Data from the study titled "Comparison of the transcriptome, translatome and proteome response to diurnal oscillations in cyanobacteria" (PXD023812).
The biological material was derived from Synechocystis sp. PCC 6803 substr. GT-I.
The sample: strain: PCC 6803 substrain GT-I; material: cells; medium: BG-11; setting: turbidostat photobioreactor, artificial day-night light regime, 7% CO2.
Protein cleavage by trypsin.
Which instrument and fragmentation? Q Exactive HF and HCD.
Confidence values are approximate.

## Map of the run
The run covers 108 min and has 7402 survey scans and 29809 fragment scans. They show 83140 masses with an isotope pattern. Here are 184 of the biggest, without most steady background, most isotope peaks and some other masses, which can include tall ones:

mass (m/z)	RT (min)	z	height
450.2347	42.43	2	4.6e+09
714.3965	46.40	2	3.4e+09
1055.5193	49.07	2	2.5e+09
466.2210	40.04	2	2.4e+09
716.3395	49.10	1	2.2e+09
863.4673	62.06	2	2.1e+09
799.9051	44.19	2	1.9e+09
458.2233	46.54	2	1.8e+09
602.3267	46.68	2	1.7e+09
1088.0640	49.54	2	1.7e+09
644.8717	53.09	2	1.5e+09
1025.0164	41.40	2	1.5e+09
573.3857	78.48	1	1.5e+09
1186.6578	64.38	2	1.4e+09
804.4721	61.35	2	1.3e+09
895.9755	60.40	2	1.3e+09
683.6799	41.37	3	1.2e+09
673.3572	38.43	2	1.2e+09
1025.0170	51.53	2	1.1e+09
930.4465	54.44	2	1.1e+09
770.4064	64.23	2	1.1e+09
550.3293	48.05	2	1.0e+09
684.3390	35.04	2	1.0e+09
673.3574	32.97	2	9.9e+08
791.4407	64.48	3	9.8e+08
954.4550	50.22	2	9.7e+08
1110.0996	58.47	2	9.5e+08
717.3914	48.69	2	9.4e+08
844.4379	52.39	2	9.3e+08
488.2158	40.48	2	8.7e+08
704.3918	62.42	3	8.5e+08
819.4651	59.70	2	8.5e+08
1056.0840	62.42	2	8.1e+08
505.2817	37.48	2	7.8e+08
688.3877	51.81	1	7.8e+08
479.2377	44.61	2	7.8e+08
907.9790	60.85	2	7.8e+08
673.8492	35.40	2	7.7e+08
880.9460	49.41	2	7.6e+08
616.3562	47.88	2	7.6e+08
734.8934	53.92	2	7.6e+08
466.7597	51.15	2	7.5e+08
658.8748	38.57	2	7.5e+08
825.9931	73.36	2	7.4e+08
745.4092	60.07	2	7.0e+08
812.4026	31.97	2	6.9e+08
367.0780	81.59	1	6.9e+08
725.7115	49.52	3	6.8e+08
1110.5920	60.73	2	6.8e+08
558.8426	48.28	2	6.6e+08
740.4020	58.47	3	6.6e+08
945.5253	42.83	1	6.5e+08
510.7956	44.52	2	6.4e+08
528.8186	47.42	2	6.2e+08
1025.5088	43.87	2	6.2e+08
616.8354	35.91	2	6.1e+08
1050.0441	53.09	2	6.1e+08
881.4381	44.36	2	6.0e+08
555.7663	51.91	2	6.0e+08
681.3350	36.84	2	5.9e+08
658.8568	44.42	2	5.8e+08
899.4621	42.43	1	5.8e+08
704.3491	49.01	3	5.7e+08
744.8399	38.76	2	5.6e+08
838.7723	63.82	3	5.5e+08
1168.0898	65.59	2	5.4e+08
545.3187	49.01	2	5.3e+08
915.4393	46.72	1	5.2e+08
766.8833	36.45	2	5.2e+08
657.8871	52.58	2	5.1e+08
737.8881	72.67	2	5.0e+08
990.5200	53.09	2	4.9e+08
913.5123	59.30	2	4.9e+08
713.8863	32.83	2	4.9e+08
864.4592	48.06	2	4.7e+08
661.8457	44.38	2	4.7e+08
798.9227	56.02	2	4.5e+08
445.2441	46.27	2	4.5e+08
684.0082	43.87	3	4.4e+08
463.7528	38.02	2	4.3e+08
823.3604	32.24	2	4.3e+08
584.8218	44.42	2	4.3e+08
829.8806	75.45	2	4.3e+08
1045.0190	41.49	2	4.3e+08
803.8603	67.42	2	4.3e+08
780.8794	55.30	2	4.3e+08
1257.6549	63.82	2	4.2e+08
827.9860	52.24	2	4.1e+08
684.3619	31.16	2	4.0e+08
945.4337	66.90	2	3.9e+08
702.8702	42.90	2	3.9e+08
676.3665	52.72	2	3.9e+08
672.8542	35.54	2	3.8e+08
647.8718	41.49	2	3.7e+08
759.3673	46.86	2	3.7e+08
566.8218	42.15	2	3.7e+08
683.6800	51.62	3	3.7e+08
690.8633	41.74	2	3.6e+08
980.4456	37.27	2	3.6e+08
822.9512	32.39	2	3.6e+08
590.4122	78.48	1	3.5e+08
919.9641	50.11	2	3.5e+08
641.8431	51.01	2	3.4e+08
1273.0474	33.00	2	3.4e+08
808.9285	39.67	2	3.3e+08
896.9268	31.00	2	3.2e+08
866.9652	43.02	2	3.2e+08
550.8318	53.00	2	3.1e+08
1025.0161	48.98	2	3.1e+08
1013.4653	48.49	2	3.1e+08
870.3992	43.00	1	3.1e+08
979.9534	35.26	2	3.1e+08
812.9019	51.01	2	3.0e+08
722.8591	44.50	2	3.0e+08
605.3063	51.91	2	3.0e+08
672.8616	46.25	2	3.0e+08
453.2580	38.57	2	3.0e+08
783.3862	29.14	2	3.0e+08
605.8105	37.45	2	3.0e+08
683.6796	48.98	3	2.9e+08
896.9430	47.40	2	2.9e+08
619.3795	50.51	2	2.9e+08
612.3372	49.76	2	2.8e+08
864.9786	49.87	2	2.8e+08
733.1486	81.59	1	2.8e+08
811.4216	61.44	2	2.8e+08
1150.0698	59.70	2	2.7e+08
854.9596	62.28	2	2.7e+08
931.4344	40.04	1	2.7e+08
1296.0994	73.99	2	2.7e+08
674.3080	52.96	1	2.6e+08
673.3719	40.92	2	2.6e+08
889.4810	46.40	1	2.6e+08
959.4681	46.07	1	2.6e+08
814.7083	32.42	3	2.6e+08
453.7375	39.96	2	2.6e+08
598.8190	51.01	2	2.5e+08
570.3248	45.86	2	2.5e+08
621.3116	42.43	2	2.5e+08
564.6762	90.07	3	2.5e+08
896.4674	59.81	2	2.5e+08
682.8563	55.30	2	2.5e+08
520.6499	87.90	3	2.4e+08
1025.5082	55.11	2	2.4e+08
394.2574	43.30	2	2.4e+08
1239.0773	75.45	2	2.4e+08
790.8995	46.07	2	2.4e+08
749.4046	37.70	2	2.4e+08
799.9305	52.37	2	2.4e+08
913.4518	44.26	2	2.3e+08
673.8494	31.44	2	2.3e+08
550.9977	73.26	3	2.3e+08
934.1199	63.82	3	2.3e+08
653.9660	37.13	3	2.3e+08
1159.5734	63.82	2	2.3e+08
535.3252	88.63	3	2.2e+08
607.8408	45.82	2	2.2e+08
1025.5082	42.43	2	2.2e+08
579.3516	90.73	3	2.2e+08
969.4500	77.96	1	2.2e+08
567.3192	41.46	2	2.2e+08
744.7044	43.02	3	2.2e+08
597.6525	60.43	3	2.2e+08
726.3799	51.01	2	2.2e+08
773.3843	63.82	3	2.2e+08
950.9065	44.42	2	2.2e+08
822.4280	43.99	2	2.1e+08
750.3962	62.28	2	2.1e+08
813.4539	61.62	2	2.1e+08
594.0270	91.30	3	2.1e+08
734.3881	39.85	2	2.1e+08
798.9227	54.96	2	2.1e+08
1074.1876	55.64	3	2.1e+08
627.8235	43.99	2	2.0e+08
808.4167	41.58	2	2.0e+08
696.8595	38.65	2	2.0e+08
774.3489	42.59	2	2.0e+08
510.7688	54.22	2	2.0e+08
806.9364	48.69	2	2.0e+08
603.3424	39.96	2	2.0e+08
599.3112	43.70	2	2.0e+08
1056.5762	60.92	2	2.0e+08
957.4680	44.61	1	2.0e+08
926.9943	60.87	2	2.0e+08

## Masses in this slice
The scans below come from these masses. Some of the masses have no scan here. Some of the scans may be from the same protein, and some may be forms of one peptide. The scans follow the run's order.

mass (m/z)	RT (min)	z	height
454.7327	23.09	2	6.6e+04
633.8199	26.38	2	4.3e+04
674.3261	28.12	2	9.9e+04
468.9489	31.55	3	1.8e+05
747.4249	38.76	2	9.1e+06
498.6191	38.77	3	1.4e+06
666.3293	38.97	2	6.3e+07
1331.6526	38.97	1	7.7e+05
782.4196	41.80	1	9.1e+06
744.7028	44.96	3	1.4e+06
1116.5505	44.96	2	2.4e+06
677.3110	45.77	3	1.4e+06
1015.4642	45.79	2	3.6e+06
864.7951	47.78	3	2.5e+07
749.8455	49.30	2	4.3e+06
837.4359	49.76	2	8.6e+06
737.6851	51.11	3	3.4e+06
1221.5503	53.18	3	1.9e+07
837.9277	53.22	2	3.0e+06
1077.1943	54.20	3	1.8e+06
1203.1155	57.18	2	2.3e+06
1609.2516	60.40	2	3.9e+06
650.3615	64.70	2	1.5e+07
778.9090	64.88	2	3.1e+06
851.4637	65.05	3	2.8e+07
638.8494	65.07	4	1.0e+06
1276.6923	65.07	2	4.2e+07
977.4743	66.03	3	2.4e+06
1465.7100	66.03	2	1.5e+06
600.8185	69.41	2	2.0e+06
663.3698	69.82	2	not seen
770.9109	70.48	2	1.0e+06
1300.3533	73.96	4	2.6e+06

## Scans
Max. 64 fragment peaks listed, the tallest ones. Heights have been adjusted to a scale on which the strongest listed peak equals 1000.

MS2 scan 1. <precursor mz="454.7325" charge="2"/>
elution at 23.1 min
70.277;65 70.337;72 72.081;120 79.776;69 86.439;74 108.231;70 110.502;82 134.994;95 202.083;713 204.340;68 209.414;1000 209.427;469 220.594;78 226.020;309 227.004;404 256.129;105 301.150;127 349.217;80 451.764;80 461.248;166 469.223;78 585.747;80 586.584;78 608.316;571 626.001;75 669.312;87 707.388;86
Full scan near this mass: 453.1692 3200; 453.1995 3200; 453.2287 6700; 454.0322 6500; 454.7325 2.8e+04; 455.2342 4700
What each peak is:
461.248  y4
608.316  y5 +F
707.388  y6 +V
202.083  b2 +SN
301.150  b3 +V
72.081  immonium V
Likeliest peptide: SNVFATNR
Certainty: probable
Next best: none in contention
Source protein: Small ribosomal subunit protein bS1A (rps1A, P73530)

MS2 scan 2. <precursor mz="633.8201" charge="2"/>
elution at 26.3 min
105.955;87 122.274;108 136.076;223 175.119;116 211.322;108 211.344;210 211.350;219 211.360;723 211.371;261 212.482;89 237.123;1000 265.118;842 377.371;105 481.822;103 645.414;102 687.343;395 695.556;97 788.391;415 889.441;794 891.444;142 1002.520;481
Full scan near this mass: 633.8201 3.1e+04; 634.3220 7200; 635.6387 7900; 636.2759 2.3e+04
What each peak is:
175.119  y1 +R
687.343  y6
788.391  y7 +T
889.441  y8 +T
1002.520  y9 +L
265.118  b2 +TY
237.123  a2
136.076  immonium Y
Likeliest peptide: TYLTTGPQETR
Certainty: secure
Next best: none in contention
Source protein: Ribosome-binding ATPase YchF (ychF, P73886)

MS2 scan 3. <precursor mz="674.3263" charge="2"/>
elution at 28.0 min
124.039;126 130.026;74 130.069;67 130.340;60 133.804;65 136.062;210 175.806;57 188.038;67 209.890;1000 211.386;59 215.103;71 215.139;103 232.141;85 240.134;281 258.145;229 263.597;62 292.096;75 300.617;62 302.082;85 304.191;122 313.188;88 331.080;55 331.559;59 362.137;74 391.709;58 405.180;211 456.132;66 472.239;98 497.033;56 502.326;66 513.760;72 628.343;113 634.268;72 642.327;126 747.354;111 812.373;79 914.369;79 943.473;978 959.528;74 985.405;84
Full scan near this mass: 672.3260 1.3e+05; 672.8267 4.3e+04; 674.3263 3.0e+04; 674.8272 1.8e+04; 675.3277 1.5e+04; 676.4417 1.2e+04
What each peak is:
634.268  y5
747.354  y6 +L
943.473  y8 +PV
472.239  y8^2+
258.145  b3 +ISG
405.180  b4 +M[Oxidation]
240.134  b3-H2O
642.327  p-CH4SO^2+
292.096  int. SGM[Oxidation]
Likeliest peptide: ISGM[Oxidation]PVLDDQEK
Certainty: probable
Next best: none in contention
Source protein: IMP dehydrogenase (guaB, Q55552)

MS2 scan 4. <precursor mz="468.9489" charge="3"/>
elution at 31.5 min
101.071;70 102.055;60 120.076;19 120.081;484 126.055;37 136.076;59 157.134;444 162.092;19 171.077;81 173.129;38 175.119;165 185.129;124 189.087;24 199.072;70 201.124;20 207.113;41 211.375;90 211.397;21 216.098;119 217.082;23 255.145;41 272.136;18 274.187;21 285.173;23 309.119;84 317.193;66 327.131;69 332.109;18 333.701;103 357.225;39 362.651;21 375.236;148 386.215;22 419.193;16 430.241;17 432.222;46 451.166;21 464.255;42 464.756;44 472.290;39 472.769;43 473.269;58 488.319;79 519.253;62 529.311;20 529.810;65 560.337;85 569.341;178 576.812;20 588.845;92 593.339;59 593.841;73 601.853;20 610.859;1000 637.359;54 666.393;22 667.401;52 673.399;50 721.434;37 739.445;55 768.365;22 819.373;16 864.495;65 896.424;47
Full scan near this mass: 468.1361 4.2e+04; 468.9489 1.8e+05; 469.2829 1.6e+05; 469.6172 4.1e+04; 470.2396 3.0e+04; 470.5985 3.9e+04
What each peak is:
175.119  y1 +R
472.290  y4 +LSP
569.341  y5 +P
285.173  y5^2+
666.393  y6 +P
333.701  y6^2+
864.495  y8 +PT
560.337  y10^2+ +VR
610.859  y11^2+ +T
667.401  y12^2+ +I
185.129  b2 +AI
739.445  b7
255.145  y2-NH3
601.853  y11-H2O^2+
721.434  b7-H2O
157.134  a2
173.129  int. TV-CO
201.124  int. TV
357.225  int. TVR
Likeliest peptide: AITVRPTPPLSPR
Certainty: secure
Next best: none in contention
Source protein: Slr1913 protein (slr1913, P73109)

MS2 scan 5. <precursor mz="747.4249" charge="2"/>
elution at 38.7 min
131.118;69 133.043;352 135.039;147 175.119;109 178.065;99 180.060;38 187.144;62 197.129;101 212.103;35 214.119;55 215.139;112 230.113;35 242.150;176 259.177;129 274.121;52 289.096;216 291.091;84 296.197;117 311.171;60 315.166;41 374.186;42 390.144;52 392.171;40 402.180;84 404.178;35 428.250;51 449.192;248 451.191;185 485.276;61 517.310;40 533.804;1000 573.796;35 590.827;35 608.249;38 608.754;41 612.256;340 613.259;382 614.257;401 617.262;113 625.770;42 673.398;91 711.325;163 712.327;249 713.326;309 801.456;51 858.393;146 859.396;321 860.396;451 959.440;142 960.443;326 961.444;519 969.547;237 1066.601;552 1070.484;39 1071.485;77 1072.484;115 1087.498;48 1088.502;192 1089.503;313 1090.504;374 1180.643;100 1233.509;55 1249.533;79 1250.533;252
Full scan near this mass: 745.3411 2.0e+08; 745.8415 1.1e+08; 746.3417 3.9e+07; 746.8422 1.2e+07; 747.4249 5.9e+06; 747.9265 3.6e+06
What each peak is:
175.119  y1 +R
517.310  y5
673.398  y7 +GV
801.456  y8 +Q
969.547  y10 +PA
485.276  y10^2+
1066.601  y11 +P
533.804  y11^2+
1180.643  y12 +N
590.827  y12^2+
215.139  b2 +LT
428.250  b4 +VN
197.129  b2-H2O
296.197  b3-H2O
187.144  a2
311.171  int. VNP
315.166  int. TVN
Likeliest peptide: LTVNPPAQGVALTGR
Certainty: secure
Next best: none in contention
Source protein: 3-phosphoshikimate 1-carboxyvinyltransferase (aroA, Q59975)

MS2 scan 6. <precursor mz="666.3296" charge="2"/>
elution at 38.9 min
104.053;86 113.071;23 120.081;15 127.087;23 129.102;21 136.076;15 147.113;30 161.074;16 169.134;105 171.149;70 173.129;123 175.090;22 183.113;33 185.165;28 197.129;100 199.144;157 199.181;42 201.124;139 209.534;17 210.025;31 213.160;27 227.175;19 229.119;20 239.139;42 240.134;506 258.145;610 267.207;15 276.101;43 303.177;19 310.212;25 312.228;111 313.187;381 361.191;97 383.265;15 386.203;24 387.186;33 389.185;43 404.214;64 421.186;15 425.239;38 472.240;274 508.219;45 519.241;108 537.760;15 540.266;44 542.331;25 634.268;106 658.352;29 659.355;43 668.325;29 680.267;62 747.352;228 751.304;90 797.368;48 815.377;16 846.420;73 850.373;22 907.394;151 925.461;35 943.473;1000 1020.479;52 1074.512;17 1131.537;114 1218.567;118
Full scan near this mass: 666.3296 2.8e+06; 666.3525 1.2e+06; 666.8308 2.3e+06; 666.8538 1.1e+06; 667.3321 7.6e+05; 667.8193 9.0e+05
Relative to scan 3, this peptide measures about 15.99 Da lighter. The peaks in common include that scan's b3, y5, y6, y8 and y8^2+. Moved by the same mass: that scan's b4 to 389.185.
What each peak is:
147.113  y1 +K
404.214  y3 +QE
519.241  y4 +D
634.268  y5 +D
747.352  y6 +L
846.420  y7 +V
943.473  y8 +P
472.240  y8^2+
1074.512  y9 +M
537.760  y9^2+
1131.537  y10 +G
1218.567  y11 +S
201.124  b2 +IS
258.145  b3 +G
389.185  b4 +M
129.102  y1-H2O
386.203  y3-H2O
387.186  y3-NH3
925.461  y8-H2O
183.113  b2-H2O
240.134  b3-H2O
173.129  a2
361.191  a4
169.134  int. PV-CO
185.165  int. VL-CO
197.129  int. PV
213.160  int. VL
229.119  int. LD
276.101  int. SGM
310.212  int. PVL
425.239  int. PVLD
540.266  int. PVLDD
668.325  int. PVLDDQ
104.053  immonium M
Likeliest peptide: ISGMPVLDDQEK
Certainty: secure
Next best: none in contention
Source protein: IMP dehydrogenase (guaB, Q55552)

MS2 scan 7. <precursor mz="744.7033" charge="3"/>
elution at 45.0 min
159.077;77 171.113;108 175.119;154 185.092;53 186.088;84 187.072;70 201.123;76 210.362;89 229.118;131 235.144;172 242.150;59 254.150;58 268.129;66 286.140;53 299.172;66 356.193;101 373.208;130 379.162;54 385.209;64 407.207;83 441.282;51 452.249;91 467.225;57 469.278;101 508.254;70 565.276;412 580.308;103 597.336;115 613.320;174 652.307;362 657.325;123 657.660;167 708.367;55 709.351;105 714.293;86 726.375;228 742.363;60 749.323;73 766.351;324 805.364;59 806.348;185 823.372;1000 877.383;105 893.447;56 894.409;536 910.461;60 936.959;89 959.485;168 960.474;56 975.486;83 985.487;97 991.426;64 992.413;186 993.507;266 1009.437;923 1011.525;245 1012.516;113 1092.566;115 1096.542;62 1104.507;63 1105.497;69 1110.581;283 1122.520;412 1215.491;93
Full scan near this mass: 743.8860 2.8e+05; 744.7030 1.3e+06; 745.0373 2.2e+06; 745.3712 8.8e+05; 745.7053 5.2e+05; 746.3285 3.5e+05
What each peak is:
175.119  y1 +R
407.207  y3 +TM
508.254  y4 +T
565.276  y5 +G
652.307  y6 +S
766.351  y7 +N
823.372  y8 +G
894.409  y9 +A
1009.437  y10 +D
1122.520  y11 +L
171.113  b2 +GL
356.193  b4 +GQ
469.278  b5 +L
597.336  b6 +Q
726.375  b7 +E
910.461  b9 +PS
1110.581  b11 +TV
749.323  y7-NH3
805.364  y8-H2O
806.348  y8-NH3
877.383  y9-NH3
991.426  y10-H2O
992.413  y10-NH3
1104.507  y11-H2O
1105.497  y11-NH3
452.249  b5-NH3
580.308  b6-NH3
708.367  b7-H2O
709.351  b7-NH3
993.507  b10-H2O
1092.566  b11-H2O
441.282  a5
159.077  int. GT
185.092  int. PS
186.088  int. GQ
187.072  int. DA
201.123  int. TV
229.118  int. LD
242.150  int. QL
268.129  int. PST-H2O
286.140  int. PST
299.172  int. LGQ
385.209  int. PSTV
613.320  int. PSTVLD
Likeliest peptide: GLGQLQEPSTVLDAGNSGTTMR
Certainty: secure
Next best: none in contention
Source protein: 3-phosphoshikimate 1-carboxyvinyltransferase (aroA, Q59975)

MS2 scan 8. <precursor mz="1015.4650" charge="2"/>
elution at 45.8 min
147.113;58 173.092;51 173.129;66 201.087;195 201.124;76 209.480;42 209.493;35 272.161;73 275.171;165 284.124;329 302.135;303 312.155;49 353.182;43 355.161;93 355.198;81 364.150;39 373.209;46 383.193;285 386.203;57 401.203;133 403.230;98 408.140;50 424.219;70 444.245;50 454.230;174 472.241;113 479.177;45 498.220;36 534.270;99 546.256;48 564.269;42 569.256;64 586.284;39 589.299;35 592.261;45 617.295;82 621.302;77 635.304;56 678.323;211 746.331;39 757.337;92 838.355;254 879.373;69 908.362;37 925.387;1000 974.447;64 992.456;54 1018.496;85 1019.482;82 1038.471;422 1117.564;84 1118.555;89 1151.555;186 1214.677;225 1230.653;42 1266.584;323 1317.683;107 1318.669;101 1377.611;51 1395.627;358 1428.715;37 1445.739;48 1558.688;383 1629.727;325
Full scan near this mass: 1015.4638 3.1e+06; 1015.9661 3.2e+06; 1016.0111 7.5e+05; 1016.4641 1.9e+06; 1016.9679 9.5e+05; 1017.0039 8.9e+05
What each peak is:
147.113  y1 +K
275.171  y3 +GA
403.230  y4 +Q
534.270  y5 +M
621.302  y6 +S
678.323  y7 +G
838.355  y8 +C[Carbamidomethyl]
925.387  y9 +S
1038.471  y10 +I
1151.555  y11 +L
1266.584  y12 +D
1395.627  y13 +E
1558.688  y14 +Y
1629.727  y15 +A
201.087  b2 +AE
302.135  b3 +T
401.203  b4 +V
472.241  b5 +A
635.304  b6 +Y
879.373  b8 +ED
992.456  b9 +L
201.124  y2-NH3
386.203  y4-NH3
908.362  y9-NH3
1377.611  y13-H2O
284.124  b3-H2O
383.193  b4-H2O
454.230  b5-H2O
617.295  b6-H2O
746.331  b7-H2O
974.447  b9-H2O
173.092  a2
373.209  a4
444.245  a5
272.161  int. TVA
364.150  int. AYE
408.140  int. YED
479.177  int. AYED
Likeliest peptide: AETVAYEDLISC[Carbamidomethyl]GSMQGAK
Certainty: secure
Next best: none in contention
Source protein: Ribosome-binding ATPase YchF (ychF, P73886)

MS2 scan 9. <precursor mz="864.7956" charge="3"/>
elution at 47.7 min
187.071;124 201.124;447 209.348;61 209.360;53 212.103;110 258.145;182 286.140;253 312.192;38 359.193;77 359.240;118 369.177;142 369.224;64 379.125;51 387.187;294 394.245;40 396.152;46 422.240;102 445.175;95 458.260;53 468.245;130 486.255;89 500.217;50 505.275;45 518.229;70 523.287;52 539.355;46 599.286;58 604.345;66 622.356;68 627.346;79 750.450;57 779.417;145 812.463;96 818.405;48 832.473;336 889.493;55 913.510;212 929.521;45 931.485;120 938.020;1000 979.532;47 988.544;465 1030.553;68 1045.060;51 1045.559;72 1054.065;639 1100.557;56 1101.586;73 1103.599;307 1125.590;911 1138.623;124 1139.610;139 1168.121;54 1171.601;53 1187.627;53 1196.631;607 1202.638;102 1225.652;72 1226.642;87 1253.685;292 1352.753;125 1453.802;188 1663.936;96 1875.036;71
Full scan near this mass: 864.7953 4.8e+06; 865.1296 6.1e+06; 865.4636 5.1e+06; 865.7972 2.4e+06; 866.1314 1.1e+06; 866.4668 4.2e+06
What each peak is:
359.240  y3 +AIR
812.463  y7
913.510  y8 +T
1125.590  y10 +PD
1253.685  y11 +K
627.346  y11^2+
1352.753  y12 +V
1453.802  y13 +T
1663.936  y15 +PI
832.473  y15^2+
889.493  y16^2+ +N
1875.036  y17 +P
938.020  y17^2+
988.544  y18^2+ +T
1054.065  y19^2+ +M
1103.599  y20^2+ +V
1168.121  y21^2+ +E
1196.631  y22^2+ +G
201.124  b2 +TV
258.145  b3 +G
387.187  b4 +E
486.255  b5 +V
979.532  y18-H2O^2+
1045.060  y19-H2O^2+
1045.559  y19-NH3^2+
1187.627  y22-H2O^2+
369.177  b4-H2O
468.245  b5-H2O
599.286  b6-H2O
359.193  a4
458.260  a5
187.071  int. GE
212.103  int. PN
286.140  int. VGE
312.192  int. PIT
422.240  int. PNPI
523.287  int. PNPIT
539.355  int. PITVK
622.356  int. PNPITV
Likeliest peptide: TVGEVMTPNPITVKPDTPLQDAIR
Certainty: secure
Next best: none in contention
Source protein: IMP dehydrogenase (guaB, Q55552)

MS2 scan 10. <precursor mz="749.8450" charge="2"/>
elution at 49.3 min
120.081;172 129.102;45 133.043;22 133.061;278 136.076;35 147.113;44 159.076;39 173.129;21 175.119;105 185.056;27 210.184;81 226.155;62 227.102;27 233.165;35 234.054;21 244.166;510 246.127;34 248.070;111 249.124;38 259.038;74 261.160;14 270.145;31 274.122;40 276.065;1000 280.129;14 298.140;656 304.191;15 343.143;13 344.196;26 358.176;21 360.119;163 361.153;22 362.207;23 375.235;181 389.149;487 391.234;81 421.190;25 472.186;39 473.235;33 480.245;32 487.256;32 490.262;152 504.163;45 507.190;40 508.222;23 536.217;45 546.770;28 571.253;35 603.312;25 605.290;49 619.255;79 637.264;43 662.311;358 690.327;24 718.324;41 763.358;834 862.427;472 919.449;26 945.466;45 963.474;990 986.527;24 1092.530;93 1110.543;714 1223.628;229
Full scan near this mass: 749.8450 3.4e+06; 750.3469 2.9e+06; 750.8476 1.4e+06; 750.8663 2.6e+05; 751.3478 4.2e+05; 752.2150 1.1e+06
What each peak is:
175.119  y1 +R
375.235  y3 +SL
490.262  y4 +D
605.290  y5 +D
662.311  y6 +G
763.358  y7 +T
862.427  y8 +V
963.474  y9 +T
1110.543  y10 +F
1223.628  y11 +L
276.065  b2 +DC[Carbamidomethyl]
389.149  b3 +L
536.217  b4 +F
637.264  b5 +T
473.235  y4-NH3
945.466  y9-H2O
1092.530  y10-H2O
546.770  y10-H2O^2+
603.312  y11-H2O^2+
619.255  b5-H2O
718.324  b6-H2O
248.070  a2
361.153  a3
508.222  a4
159.076  int. TG
233.165  int. LF-CO
246.127  int. C[Carbamidomethyl]L-CO
249.124  int. FT
261.160  int. LF
274.122  int. C[Carbamidomethyl]L
344.196  int. LFT-H2O
362.207  int. LFT
421.190  int. C[Carbamidomethyl]LF
120.081  immonium F
133.043  immonium C(cam)
Likeliest peptide: DC[Carbamidomethyl]LFTVTGDDSLR
Certainty: secure
Next best: none in contention
Source protein: 3-phosphoshikimate 1-carboxyvinyltransferase (aroA, Q59975)

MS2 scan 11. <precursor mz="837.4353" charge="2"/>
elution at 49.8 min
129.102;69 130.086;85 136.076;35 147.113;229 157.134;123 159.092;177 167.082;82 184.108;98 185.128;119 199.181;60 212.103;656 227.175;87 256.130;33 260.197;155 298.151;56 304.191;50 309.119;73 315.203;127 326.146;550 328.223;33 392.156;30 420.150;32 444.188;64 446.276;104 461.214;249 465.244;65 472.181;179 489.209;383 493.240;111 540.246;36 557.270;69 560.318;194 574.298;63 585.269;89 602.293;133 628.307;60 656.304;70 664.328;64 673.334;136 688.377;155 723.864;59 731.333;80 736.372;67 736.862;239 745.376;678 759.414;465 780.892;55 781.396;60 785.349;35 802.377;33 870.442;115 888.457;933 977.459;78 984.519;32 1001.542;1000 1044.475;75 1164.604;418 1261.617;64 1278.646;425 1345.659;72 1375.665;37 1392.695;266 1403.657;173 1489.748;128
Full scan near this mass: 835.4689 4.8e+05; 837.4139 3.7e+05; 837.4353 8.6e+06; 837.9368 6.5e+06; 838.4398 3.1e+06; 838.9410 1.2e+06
What each peak is:
147.113  y1 +K
260.197  y2 +L
446.276  y3 +W
560.318  y4 +N
688.377  y5 +Q
759.414  y6 +A
888.457  y7 +E
1001.542  y8 +I
1164.604  y9 +Y
1278.646  y10 +N
1392.695  y11 +N
1489.748  y12 +P
745.376  y12^2+
780.892  y13^2+ +A
185.128  b2 +LA
673.334  b6
129.102  y1-H2O
130.086  y1-NH3
870.442  y7-H2O
984.519  y8-NH3
574.298  y9-NH3^2+
1261.617  y10-NH3
1375.665  y11-NH3
736.372  y12-H2O^2+
736.862  y12-NH3^2+
493.240  b5-NH3
656.304  b6-NH3
157.134  a2
184.108  int. PN-CO
212.103  int. PN
326.146  int. PNN
392.156  int. NNY
489.209  int. PNNY
602.293  int. PNNYI
731.333  int. PNNYIE
136.076  immonium Y
159.092  immonium W
781.396  y13^2+ M+1
Likeliest peptide: LAPNNYIEAQNWLK
Certainty: secure
Next best: none in contention
Source protein: Photosystem I assembly protein Ycf3 (ycf3, P74063)

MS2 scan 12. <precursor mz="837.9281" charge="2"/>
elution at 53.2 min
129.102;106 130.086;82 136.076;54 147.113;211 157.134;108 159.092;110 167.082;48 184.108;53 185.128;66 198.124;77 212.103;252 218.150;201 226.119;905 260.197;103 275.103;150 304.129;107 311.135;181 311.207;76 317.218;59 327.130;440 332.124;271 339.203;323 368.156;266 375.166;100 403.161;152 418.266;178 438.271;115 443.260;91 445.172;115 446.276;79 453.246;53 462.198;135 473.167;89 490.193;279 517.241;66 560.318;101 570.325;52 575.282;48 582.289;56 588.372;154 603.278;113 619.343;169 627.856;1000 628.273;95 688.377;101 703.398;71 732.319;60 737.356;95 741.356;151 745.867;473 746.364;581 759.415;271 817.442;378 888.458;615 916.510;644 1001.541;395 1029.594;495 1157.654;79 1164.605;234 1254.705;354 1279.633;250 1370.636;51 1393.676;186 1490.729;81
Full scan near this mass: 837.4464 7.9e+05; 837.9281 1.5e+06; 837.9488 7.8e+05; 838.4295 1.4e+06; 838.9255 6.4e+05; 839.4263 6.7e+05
Against scan 11, this peptide measures about 0.99 Da heavier. Recurring here: scan 11's y2, y3, y4, y5, y6, y7, y8 and y9. Shifted by that mass, divided by the ion's charge: that scan's y10 to 1279.633, y11 to 1393.676, y12 to 1490.729, y12^2+ to 745.867.
What each peak is:
147.113  y1 +K
260.197  y2 +L
446.276  y3 +W
560.318  y4 +N
688.377  y5 +Q
759.415  y6 +A
888.458  y7 +E
1001.541  y8 +I
1164.605  y9 +Y
1279.633  y10 +N[Deamidated]
1393.676  y11 +N
1490.729  y12 +P
745.867  y12^2+
185.128  b2 +LA
129.102  y1-H2O
130.086  y1-NH3
737.356  y12-NH3^2+
157.134  a2
327.130  int. PNN[Deamidated]
490.193  int. PNN[Deamidated]Y
603.278  int. PNN[Deamidated]YI
732.319  int. PNN[Deamidated]YIE
136.076  immonium Y
159.092  immonium W
746.364  y12^2+ M+1
Likeliest peptide: LAPNN[Deamidated]YIEAQNWLK
Certainty: probable
Next best: none in contention
Source protein: Photosystem I assembly protein Ycf3 (ycf3, P74063)

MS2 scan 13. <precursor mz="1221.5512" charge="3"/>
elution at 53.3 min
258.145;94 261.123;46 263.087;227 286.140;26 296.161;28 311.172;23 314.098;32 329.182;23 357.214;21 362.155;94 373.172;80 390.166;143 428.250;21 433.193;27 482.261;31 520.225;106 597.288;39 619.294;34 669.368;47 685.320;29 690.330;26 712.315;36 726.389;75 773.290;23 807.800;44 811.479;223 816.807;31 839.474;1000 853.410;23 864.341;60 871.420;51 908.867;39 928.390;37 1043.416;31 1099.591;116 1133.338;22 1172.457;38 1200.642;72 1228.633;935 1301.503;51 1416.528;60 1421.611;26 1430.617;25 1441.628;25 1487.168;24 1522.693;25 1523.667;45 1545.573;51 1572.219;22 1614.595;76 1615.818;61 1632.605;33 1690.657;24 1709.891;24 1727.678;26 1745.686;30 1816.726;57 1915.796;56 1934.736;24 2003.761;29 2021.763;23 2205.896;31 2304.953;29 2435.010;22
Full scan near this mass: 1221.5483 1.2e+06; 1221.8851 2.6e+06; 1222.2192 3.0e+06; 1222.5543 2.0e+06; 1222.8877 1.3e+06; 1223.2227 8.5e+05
What each peak is:
263.087  y2 +DE
362.155  y3 +V
433.193  y4 +A
520.225  y5 +S
619.294  y6 +V
690.330  y7 +A
2435.010  y23
669.368  b6
726.389  b7 +G
839.474  b8 +I
1099.591  b10 +PY
1228.633  b11 +E
1709.891  b16
1430.617  b26^2+
1487.168  b27^2+ +L
1522.693  b28^2+ +A
1572.219  b29^2+ +V
1421.611  b26-H2O^2+
811.479  a8
1200.642  a11
258.145  int. AVS
261.123  int. PY
286.140  int. PTS
296.161  int. PPT
329.182  int. AVSA
357.214  int. VSAV
373.172  int. SAVD
390.166  int. PYE
482.261  int. PPTSV
597.288  int. PPTSVD
685.320  int. PYEPPT
Likeliest peptide: RLAEAQGIPYEPPTSVDDTDDEEDESLAVSAVDE
Certainty: probable
Next best: none in contention
Source protein: Small ribosomal subunit protein bS1A (rps1A, P73530)

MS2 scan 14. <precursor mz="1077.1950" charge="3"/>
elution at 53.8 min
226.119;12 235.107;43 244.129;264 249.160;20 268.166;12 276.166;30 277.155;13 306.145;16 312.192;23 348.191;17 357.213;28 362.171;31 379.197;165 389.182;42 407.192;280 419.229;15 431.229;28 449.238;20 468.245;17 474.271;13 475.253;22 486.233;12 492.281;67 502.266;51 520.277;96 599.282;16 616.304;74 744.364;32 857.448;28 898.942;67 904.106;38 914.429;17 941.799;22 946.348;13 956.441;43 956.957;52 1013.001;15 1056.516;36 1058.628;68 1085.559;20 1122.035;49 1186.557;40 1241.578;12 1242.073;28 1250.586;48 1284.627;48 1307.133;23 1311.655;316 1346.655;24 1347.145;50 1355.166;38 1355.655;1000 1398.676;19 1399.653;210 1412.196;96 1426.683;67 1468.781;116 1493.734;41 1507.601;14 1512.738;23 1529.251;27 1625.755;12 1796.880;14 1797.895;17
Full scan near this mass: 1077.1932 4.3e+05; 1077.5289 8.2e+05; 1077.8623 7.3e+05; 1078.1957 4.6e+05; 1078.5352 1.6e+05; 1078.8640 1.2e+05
What each peak is:
276.166  y2 +TR
616.304  y5 +PNE
744.364  y6 +Q
857.448  y7 +L
1085.559  y9 +EV
1311.655  y11 +PE
1426.683  y12 +D
1796.880  y15 +RVD
898.942  y15^2+
1013.001  y17^2+ +IN[Deamidated]
1056.516  y18^2+ +S
1122.035  y19^2+ +M
1186.557  y20^2+ +E
1250.586  y21^2+ +Q
1307.133  y22^2+ +I
1355.655  y23^2+ +P
1412.196  y24^2+ +I
1493.734  y25^2+ +Y
1529.251  y26^2+ +A
244.129  b3 +TAA
407.192  b4 +Y
520.277  b5 +I
599.282  y5-NH3
1241.578  y21-H2O^2+
1242.073  y21-NH3^2+
1346.655  y23-H2O^2+
226.119  b3-H2O
389.182  b4-H2O
502.266  b5-H2O
379.197  a4
492.281  a5
235.107  int. AY
249.160  int. YI-CO
277.155  int. YI
306.145  int. AAY
348.191  int. AYI
419.229  int. AAYI
468.245  int. PIQE
486.233  int. N[Deamidated]RVD
1347.145  y23-H2O^2+ M+1
1797.895  y15 M+1
Likeliest peptide: TAAYIPIQEMSIN[Deamidated]RVDDPEEVLQPNETR
Certainty: secure
Next best: none in contention
Source protein: Small ribosomal subunit protein bS1A (rps1A, P73530)

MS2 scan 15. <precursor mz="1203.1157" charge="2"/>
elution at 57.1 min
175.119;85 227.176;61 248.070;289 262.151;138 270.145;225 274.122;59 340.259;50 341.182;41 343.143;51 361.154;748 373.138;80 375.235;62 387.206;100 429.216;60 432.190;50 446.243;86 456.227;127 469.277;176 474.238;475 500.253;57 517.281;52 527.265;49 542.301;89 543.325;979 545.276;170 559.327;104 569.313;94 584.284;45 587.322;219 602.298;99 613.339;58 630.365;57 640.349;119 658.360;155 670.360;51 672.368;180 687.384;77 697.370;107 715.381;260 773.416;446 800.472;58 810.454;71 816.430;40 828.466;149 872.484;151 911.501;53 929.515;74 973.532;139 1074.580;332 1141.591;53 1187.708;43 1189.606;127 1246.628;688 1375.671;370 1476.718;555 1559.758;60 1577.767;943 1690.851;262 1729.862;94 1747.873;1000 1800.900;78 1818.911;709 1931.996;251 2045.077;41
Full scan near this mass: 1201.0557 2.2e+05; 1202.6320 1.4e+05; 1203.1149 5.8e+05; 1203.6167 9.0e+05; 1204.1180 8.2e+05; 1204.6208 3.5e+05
What each peak is:
175.119  y1 +R
262.151  y2 +S
375.235  y3 +L
543.325  y5 +PA
672.368  y6 +E
773.416  y7 +T
872.484  y8 +V
973.532  y9 +T
1074.580  y10 +T
1189.606  y11 +D
1246.628  y12 +G
1375.671  y13 +E
1476.718  y14 +T
1577.767  y15 +T
1690.851  y16 +L
1747.873  y17 +G
1818.911  y18 +A
1931.996  y19 +L
2045.077  y20 +L
248.070  b2 +SC[Carbamidomethyl]
361.154  b3 +L
474.238  b4 +L
587.322  b5 +L
658.360  b6 +A
715.381  b7 +G
828.466  b8 +L
929.515  b9 +T
1559.758  y15-H2O
1729.862  y17-H2O
1800.900  y18-H2O
343.143  b3-H2O
456.227  b4-H2O
569.313  b5-H2O
640.349  b6-H2O
697.370  b7-H2O
810.454  b8-H2O
911.501  b9-H2O
1141.591  b11-H2O
446.243  a4
559.327  a5
630.365  a6
687.384  a7
800.472  a8
227.176  int. LL
274.122  int. C[Carbamidomethyl]L
340.259  int. LLL
387.206  int. C[Carbamidomethyl]LL
Likeliest peptide: SC[Carbamidomethyl]LLLAGLTTEGDTTVTEPALSR
Certainty: secure
Next best: none in contention
Source protein: 3-phosphoshikimate 1-carboxyvinyltransferase (aroA, Q59975)

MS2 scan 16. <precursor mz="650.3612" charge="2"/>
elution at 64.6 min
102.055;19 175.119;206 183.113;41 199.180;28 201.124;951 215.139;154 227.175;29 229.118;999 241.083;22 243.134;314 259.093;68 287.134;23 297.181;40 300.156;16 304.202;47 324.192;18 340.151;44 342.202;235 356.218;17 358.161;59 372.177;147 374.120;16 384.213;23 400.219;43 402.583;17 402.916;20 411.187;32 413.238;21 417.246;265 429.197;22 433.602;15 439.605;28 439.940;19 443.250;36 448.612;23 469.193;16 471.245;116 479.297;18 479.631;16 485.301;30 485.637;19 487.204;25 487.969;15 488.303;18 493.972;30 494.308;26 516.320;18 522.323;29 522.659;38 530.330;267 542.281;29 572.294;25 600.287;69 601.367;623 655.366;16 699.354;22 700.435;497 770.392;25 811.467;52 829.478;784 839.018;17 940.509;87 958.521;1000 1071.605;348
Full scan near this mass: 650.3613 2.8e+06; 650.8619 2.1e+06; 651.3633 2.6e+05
What each peak is:
175.119  y1 +R
417.246  y3 +LE
530.330  y4 +I
601.367  y5 +A
700.435  y6 +V
829.478  y7 +E
958.521  y8 +E
1071.605  y9 +L
229.118  b2 +DL
342.202  b3 +L
471.245  b4 +E
600.287  b5 +E
699.354  b6 +V
770.392  b7 +A
287.134  y2-NH3
400.219  y3-NH3
811.467  y7-H2O
940.509  y8-H2O
324.192  b3-H2O
201.124  a2
443.250  a4
572.294  a5
199.180  int. LL-CO
215.139  int. LE-CO
227.175  int. LL
241.083  int. EE-H2O
243.134  int. LE
259.093  int. EE
300.156  int. EVA
340.151  int. EEV-H2O
356.218  int. LLE
358.161  int. EEV
372.177  int. LEE
413.238  int. EVAI
429.197  int. EEVA
102.055  immonium E
Likeliest peptide: DLLEEVAILER
Certainty: secure
Next best: none in contention
Source protein: Ribosome-binding ATPase YchF (ychF, P73886)

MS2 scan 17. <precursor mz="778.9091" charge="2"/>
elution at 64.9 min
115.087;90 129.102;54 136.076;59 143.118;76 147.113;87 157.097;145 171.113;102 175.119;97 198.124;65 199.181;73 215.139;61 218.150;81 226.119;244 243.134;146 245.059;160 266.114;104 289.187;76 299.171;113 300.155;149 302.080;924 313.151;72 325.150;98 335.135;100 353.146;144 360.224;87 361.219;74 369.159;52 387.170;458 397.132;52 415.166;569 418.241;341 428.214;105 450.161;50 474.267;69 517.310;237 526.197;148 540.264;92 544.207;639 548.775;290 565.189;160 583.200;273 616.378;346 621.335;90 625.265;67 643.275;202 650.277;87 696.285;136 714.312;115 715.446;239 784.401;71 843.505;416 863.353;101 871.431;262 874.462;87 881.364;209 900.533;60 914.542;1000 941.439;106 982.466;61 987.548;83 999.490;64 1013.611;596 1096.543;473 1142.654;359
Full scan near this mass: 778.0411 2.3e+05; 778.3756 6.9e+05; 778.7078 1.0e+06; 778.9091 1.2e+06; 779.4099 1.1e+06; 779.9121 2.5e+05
What each peak is:
175.119  y1 +R
361.219  y3 +SV
418.241  y4 +G
517.310  y5 +V
616.378  y6 +V
715.446  y7 +V
843.505  y8 +Q
914.542  y9 +A
1013.611  y10 +V
1142.654  y11 +E
245.059  b2 +M[Oxidation]N[Ammonia-loss]
302.080  b3 +G
415.166  b4 +L
544.207  b5 +E
643.275  b6 +V
714.312  b7 +A
941.439  b9 +QV
526.197  b5-H2O
625.265  b6-H2O
387.170  a4
129.102  int. VG-CO
143.118  int. GL-CO
157.097  int. VG
171.113  int. GL
215.139  int. LE-CO
243.134  int. LE
299.171  int. VAQ
300.155  int. GLE
428.214  int. EVAQ
Likeliest peptide: M[Oxidation]N[Ammonia-loss]GLEVAQVVVGSVR
Certainty: favoured
Next best: none in contention
Source protein: Small ribosomal subunit protein bS1A (rps1A, P73530), if the peptide is right

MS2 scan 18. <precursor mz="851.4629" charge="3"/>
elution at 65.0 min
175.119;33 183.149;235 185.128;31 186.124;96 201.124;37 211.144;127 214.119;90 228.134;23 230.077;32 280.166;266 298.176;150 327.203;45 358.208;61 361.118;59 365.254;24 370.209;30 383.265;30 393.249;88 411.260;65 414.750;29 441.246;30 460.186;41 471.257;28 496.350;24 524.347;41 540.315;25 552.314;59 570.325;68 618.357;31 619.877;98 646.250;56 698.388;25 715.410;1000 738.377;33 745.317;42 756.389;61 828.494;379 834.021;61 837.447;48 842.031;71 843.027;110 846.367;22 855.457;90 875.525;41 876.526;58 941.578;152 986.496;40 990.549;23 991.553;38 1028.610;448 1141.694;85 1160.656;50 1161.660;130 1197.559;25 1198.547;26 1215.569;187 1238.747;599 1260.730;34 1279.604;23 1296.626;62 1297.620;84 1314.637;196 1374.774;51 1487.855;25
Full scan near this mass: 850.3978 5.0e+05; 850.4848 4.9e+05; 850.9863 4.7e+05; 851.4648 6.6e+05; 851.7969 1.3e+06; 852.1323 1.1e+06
What each peak is:
175.119  y1 +R
618.357  y5
715.410  y6 +P
358.208  y6^2+
828.494  y7 +L
414.750  y7^2+
941.578  y8 +I
1028.610  y9 +S
1141.694  y10 +I
1238.747  y11 +P
619.877  y11^2+
185.128  b2 +AL
370.209  b4 +GQ
471.257  b5 +T
570.325  b6 +V
756.389  b8 +GE
855.457  b9 +V
986.496  b10 +M
1215.569  b12 +ND
1314.637  b13 +V
186.124  y3-H2O^2+
698.388  y6-NH3
552.314  b6-H2O
738.377  b8-H2O
837.447  b9-H2O
1197.559  b12-H2O
1198.547  b12-NH3
1296.626  b13-H2O
1297.620  b13-NH3
183.149  int. PI-CO
201.124  int. TV
211.144  int. PI
230.077  int. ND
280.166  int. PIS-H2O
298.176  int. PIS
361.118  int. MND
411.260  int. PISI
460.186  int. VMND
524.347  int. PISIL
Likeliest peptide: ALGQTVGEVMNDVPISILPTQTLR
Certainty: secure
Next best: none in contention
Source protein: IMP dehydrogenase (guaB, Q55552)

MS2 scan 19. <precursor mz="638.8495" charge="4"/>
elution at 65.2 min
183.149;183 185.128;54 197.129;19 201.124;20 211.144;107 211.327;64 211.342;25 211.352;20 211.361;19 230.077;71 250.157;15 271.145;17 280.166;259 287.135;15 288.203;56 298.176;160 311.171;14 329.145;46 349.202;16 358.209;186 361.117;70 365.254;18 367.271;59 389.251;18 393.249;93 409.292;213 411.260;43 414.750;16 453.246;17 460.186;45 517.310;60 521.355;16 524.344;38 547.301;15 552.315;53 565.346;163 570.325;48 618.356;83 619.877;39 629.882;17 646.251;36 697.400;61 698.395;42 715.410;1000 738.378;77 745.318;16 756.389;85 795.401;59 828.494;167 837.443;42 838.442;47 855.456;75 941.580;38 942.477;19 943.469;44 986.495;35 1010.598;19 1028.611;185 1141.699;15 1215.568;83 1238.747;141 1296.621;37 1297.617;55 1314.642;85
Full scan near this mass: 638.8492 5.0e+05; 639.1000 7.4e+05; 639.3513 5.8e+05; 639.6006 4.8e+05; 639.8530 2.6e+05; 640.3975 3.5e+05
The same neutral mass as scan 18, in a different charge state and at about the same time. Shared peaks include scan 18's y6^2+, y7, y7^2+, y8, y9, y10, y11 and y11^2+.
What each peak is:
288.203  y2 +LR
389.251  y3 +T
517.310  y4 +Q
618.356  y5 +T
715.410  y6 +P
358.209  y6^2+
828.494  y7 +L
414.750  y7^2+
941.580  y8 +I
1028.611  y9 +S
1141.699  y10 +I
1238.747  y11 +P
619.877  y11^2+
185.128  b2 +AL
570.325  b6
756.389  b8 +GE
855.456  b9 +V
986.495  b10 +M
1215.568  b12 +ND
1314.642  b13 +V
697.400  y6-H2O
349.202  y6-H2O^2+
1010.598  y9-H2O
453.246  b5-H2O
552.315  b6-H2O
738.378  b8-H2O
837.443  b9-H2O
1296.621  b13-H2O
1297.617  b13-NH3
183.149  int. PI-CO
197.129  int. VP
201.124  int. TV
211.144  int. PI
230.077  int. ND
280.166  int. PIS-H2O
287.135  int. GQT
298.176  int. PIS
329.145  int. NDV
361.117  int. MND
411.260  int. PISI
460.186  int. VMND
524.344  int. PISIL
Likeliest peptide: ALGQTVGEVMNDVPISILPTQTLR
Certainty: secure
Next best: none in contention
Source protein: IMP dehydrogenase (guaB, Q55552)

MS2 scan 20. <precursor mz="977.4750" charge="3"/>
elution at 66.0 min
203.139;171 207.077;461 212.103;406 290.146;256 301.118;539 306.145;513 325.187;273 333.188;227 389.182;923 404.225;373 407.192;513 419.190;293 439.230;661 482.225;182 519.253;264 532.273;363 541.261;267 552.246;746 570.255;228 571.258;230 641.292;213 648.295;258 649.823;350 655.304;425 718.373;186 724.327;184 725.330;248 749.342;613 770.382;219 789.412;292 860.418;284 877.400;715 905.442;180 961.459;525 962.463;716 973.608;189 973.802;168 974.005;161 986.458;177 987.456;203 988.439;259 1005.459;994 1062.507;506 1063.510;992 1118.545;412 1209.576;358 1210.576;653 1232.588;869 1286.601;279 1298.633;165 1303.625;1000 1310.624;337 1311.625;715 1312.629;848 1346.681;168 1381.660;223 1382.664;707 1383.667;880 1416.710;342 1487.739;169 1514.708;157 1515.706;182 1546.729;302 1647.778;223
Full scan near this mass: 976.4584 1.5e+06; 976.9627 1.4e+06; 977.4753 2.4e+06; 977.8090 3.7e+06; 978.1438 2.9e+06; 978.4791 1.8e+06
What each peak is:
333.188  y3 +SAR
404.225  y4 +A
519.253  y5 +D
648.295  y6 +E
749.342  y7 +T
877.400  y8 +Q
1005.459  y9 +Q
1118.545  y10 +L
1232.588  y11 +N
1303.625  y12 +A
1416.710  y13 +I
1487.739  y14 +A
541.261  b5
655.304  b6 +N
986.458  b9 +PAY
1514.708  b14
987.456  y9-H2O
988.439  y9-NH3
1286.601  y12-NH3
325.187  int. PNL
439.230  int. PNLN
1515.706  b14 M+1
Likeliest peptide: SEPNLNPAYTLDQAIANLQQTEDASAR
Certainty: secure
Next best: none in contention
Source protein: Phycocyanobilin lyase subunit alpha (cpcE, P73638)

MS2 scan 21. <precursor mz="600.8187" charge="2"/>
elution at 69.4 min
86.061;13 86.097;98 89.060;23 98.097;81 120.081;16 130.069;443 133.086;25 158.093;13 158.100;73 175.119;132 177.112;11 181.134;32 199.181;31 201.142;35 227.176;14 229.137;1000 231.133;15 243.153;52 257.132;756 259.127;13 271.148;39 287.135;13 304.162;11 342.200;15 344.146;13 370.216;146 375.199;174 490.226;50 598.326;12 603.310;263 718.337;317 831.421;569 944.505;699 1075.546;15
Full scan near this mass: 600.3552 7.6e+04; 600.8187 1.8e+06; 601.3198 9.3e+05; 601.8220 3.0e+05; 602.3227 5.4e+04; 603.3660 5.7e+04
What each peak is:
175.119  y1 +R
304.162  y2 +E
375.199  y3 +A
490.226  y4 +D
603.310  y5 +L
718.337  y6 +D
831.421  y7 +I
944.505  y8 +I
1075.546  y9 +M
257.132  b2 +[Delta:H(2)C(2)]-VM
370.216  b3 +I
598.326  b5 +ID
158.093  y1-NH3
287.135  y2-NH3
98.097  a1
229.137  a2
199.181  int. II-CO
227.176  int. II
342.200  int. IID
344.146  int. DLD
86.097  immonium L/I
Likeliest peptide: [Delta:H(2)C(2)]-VMIIDLDAER
Certainty: probable
Next best: none in contention
Source protein: Small ribosomal subunit protein bS1A (rps1A, P73530)

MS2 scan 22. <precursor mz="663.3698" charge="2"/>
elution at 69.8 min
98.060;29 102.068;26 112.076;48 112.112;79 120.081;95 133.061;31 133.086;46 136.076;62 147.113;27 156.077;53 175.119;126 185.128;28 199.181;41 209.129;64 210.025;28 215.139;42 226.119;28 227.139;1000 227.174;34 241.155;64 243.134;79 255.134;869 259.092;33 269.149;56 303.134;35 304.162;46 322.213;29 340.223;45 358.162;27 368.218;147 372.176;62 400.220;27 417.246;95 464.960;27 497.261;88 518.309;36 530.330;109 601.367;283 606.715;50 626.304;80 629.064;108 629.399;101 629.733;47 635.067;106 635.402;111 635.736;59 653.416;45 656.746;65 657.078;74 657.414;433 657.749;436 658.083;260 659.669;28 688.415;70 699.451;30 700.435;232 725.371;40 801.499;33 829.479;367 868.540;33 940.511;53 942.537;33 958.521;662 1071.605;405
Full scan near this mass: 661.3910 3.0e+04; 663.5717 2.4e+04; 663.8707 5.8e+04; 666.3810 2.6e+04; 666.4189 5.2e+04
Relative to scan 16, the neutral mass is about 26.02 Da heavier. Recurring here: scan 16's y1, y3, y4, y5, y6, y7, y8 and y9. Shifted by that mass: that scan's b2 to 255.134, b3 to 368.218, b4 to 497.261, b5 to 626.304, b6 to 725.371.
What each peak is:
175.119  y1 +R
304.162  y2 +E
417.246  y3 +L
530.330  y4 +I
601.367  y5 +A
700.435  y6 +V
829.479  y7 +E
958.521  y8 +E
1071.605  y9 +L
255.134  b2 +[Delta:H(2)C(2)]-DL
368.218  b3 +L
497.261  b4 +E
626.304  b5 +E
725.371  b6 +V
400.220  y3-NH3
940.511  y8-H2O
227.139  a2
340.223  a3
185.128  int. AI
199.181  int. LL-CO
215.139  int. LE-CO
227.174  int. LL
243.134  int. LE
259.092  int. EE
358.162  int. EEV
372.176  int. LEE
Likeliest peptide: [Delta:H(2)C(2)]-DLLEEVAILER
Certainty: probable
Next best: none in contention
Source protein: Ribosome-binding ATPase YchF (ychF, P73886)

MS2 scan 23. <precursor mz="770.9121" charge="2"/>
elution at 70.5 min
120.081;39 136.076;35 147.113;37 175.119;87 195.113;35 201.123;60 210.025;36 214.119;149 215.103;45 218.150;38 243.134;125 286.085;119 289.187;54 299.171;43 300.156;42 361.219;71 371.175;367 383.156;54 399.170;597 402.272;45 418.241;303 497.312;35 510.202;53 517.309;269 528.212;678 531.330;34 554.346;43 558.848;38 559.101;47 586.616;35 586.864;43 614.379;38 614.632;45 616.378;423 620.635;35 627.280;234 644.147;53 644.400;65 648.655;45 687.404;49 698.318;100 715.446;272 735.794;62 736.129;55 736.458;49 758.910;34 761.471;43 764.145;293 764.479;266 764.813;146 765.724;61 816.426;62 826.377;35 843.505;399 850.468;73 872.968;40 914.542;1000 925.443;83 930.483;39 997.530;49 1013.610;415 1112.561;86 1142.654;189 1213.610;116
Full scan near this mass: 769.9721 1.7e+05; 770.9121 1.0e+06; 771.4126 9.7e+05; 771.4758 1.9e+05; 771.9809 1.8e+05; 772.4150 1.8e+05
What each peak is:
175.119  y1 +R
361.219  y3 +SV
418.241  y4 +G
517.309  y5 +V
616.378  y6 +V
715.446  y7 +V
843.505  y8 +Q
914.542  y9 +A
1013.610  y10 +V
1142.654  y11 +E
286.085  b3 +MN[Ammonia-loss]G
399.170  b4 +L
528.212  b5 +E
627.280  b6 +V
698.318  b7 +A
826.377  b8 +Q
925.443  b9 +V
510.202  b5-H2O
371.175  a4
243.134  int. LE
299.171  int. VAQ
300.156  int. GLE
Likeliest peptide: MN[Ammonia-loss]GLEVAQVVVGSVR
Certainty: favoured
Next best: none in contention
Source protein: Small ribosomal subunit protein bS1A (rps1A, P73530), if the peptide is right

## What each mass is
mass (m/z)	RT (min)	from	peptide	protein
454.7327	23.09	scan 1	SNVFATNR	rps1A
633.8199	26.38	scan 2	TYLTTGPQETR	ychF
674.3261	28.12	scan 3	ISGM[Oxidation]PVLDDQEK	guaB
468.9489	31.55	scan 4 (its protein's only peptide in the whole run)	AITVRPTPPLSPR	Slr1913 protein (P73109) (rests on one peptide)
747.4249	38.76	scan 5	LTVNPPAQGVALTGR	aroA
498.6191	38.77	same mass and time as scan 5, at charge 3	LTVNPPAQGVALTGR	aroA
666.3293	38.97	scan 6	ISGMPVLDDQEK	guaB
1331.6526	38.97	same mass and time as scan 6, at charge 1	ISGMPVLDDQEK	guaB
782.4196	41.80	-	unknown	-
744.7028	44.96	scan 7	GLGQLQEPSTVLDAGNSGTTMR	aroA
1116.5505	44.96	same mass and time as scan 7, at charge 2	GLGQLQEPSTVLDAGNSGTTMR	aroA
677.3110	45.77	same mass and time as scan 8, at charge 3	AETVAYEDLISC[Carbamidomethyl]GSMQGAK	ychF
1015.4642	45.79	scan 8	AETVAYEDLISC[Carbamidomethyl]GSMQGAK	ychF
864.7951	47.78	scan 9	TVGEVMTPNPITVKPDTPLQDAIR	guaB
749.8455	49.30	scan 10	DC[Carbamidomethyl]LFTVTGDDSLR	aroA
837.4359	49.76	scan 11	LAPNNYIEAQNWLK	ycf3
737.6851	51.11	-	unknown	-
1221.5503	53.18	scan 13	RLAEAQGIPYEPPTSVDDTDDEEDESLAVSAVDE	rps1A
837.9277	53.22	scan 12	LAPNN[Deamidated]YIEAQNWLK	ycf3
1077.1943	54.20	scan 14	TAAYIPIQEMSIN[Deamidated]RVDDPEEVLQPNETR	rps1A
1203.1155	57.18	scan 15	SC[Carbamidomethyl]LLLAGLTTEGDTTVTEPALSR	aroA
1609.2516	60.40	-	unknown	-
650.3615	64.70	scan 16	DLLEEVAILER	ychF
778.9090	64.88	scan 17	M[Oxidation]N[Ammonia-loss]GLEVAQVVVGSVR (uncertain)	rps1A, if the peptide is right
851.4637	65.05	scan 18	ALGQTVGEVMNDVPISILPTQTLR	guaB
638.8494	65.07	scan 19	ALGQTVGEVMNDVPISILPTQTLR	guaB
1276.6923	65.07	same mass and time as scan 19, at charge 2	ALGQTVGEVMNDVPISILPTQTLR	guaB
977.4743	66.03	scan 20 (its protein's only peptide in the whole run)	SEPNLNPAYTLDQAIANLQQTEDASAR	cpcE (rests on one peptide)
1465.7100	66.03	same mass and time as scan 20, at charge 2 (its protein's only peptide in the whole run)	SEPNLNPAYTLDQAIANLQQTEDASAR	cpcE (rests on one peptide)
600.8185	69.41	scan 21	[Delta:H(2)C(2)]-VMIIDLDAER	rps1A
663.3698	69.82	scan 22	[Delta:H(2)C(2)]-DLLEEVAILER	ychF
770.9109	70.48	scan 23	MN[Ammonia-loss]GLEVAQVVVGSVR (uncertain)	rps1A, if the peptide is right
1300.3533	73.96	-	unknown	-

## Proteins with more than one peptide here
- Scans 1, 13, 14 and 21: 4 peptides of Small ribosomal subunit protein bS1A (rps1A, P73530). These scans cover residues 54-81, 123-130, 247-256 and 295-328 of its 328 residues. Scans 17 and 23 may belong here too.
- Scans 2, 8, 16 and 22: 3 peptides of Ribosome-binding ATPase YchF (ychF, P73886). These scans cover residues 156-166, 281-291 and 319-337 of its 363 residues.
- Scans 3, 6, 9, 18 and 19: 3 peptides of IMP dehydrogenase (guaB, Q55552). These scans cover residues 4-27, 34-45 and 90-113 of its 155 residues.
- Scans 5, 7, 10 and 15: 4 peptides of 3-phosphoshikimate 1-carboxyvinyltransferase (aroA, Q59975). These scans cover residues 15-29, 92-113, 124-136 and 188-210 of its 447 residues.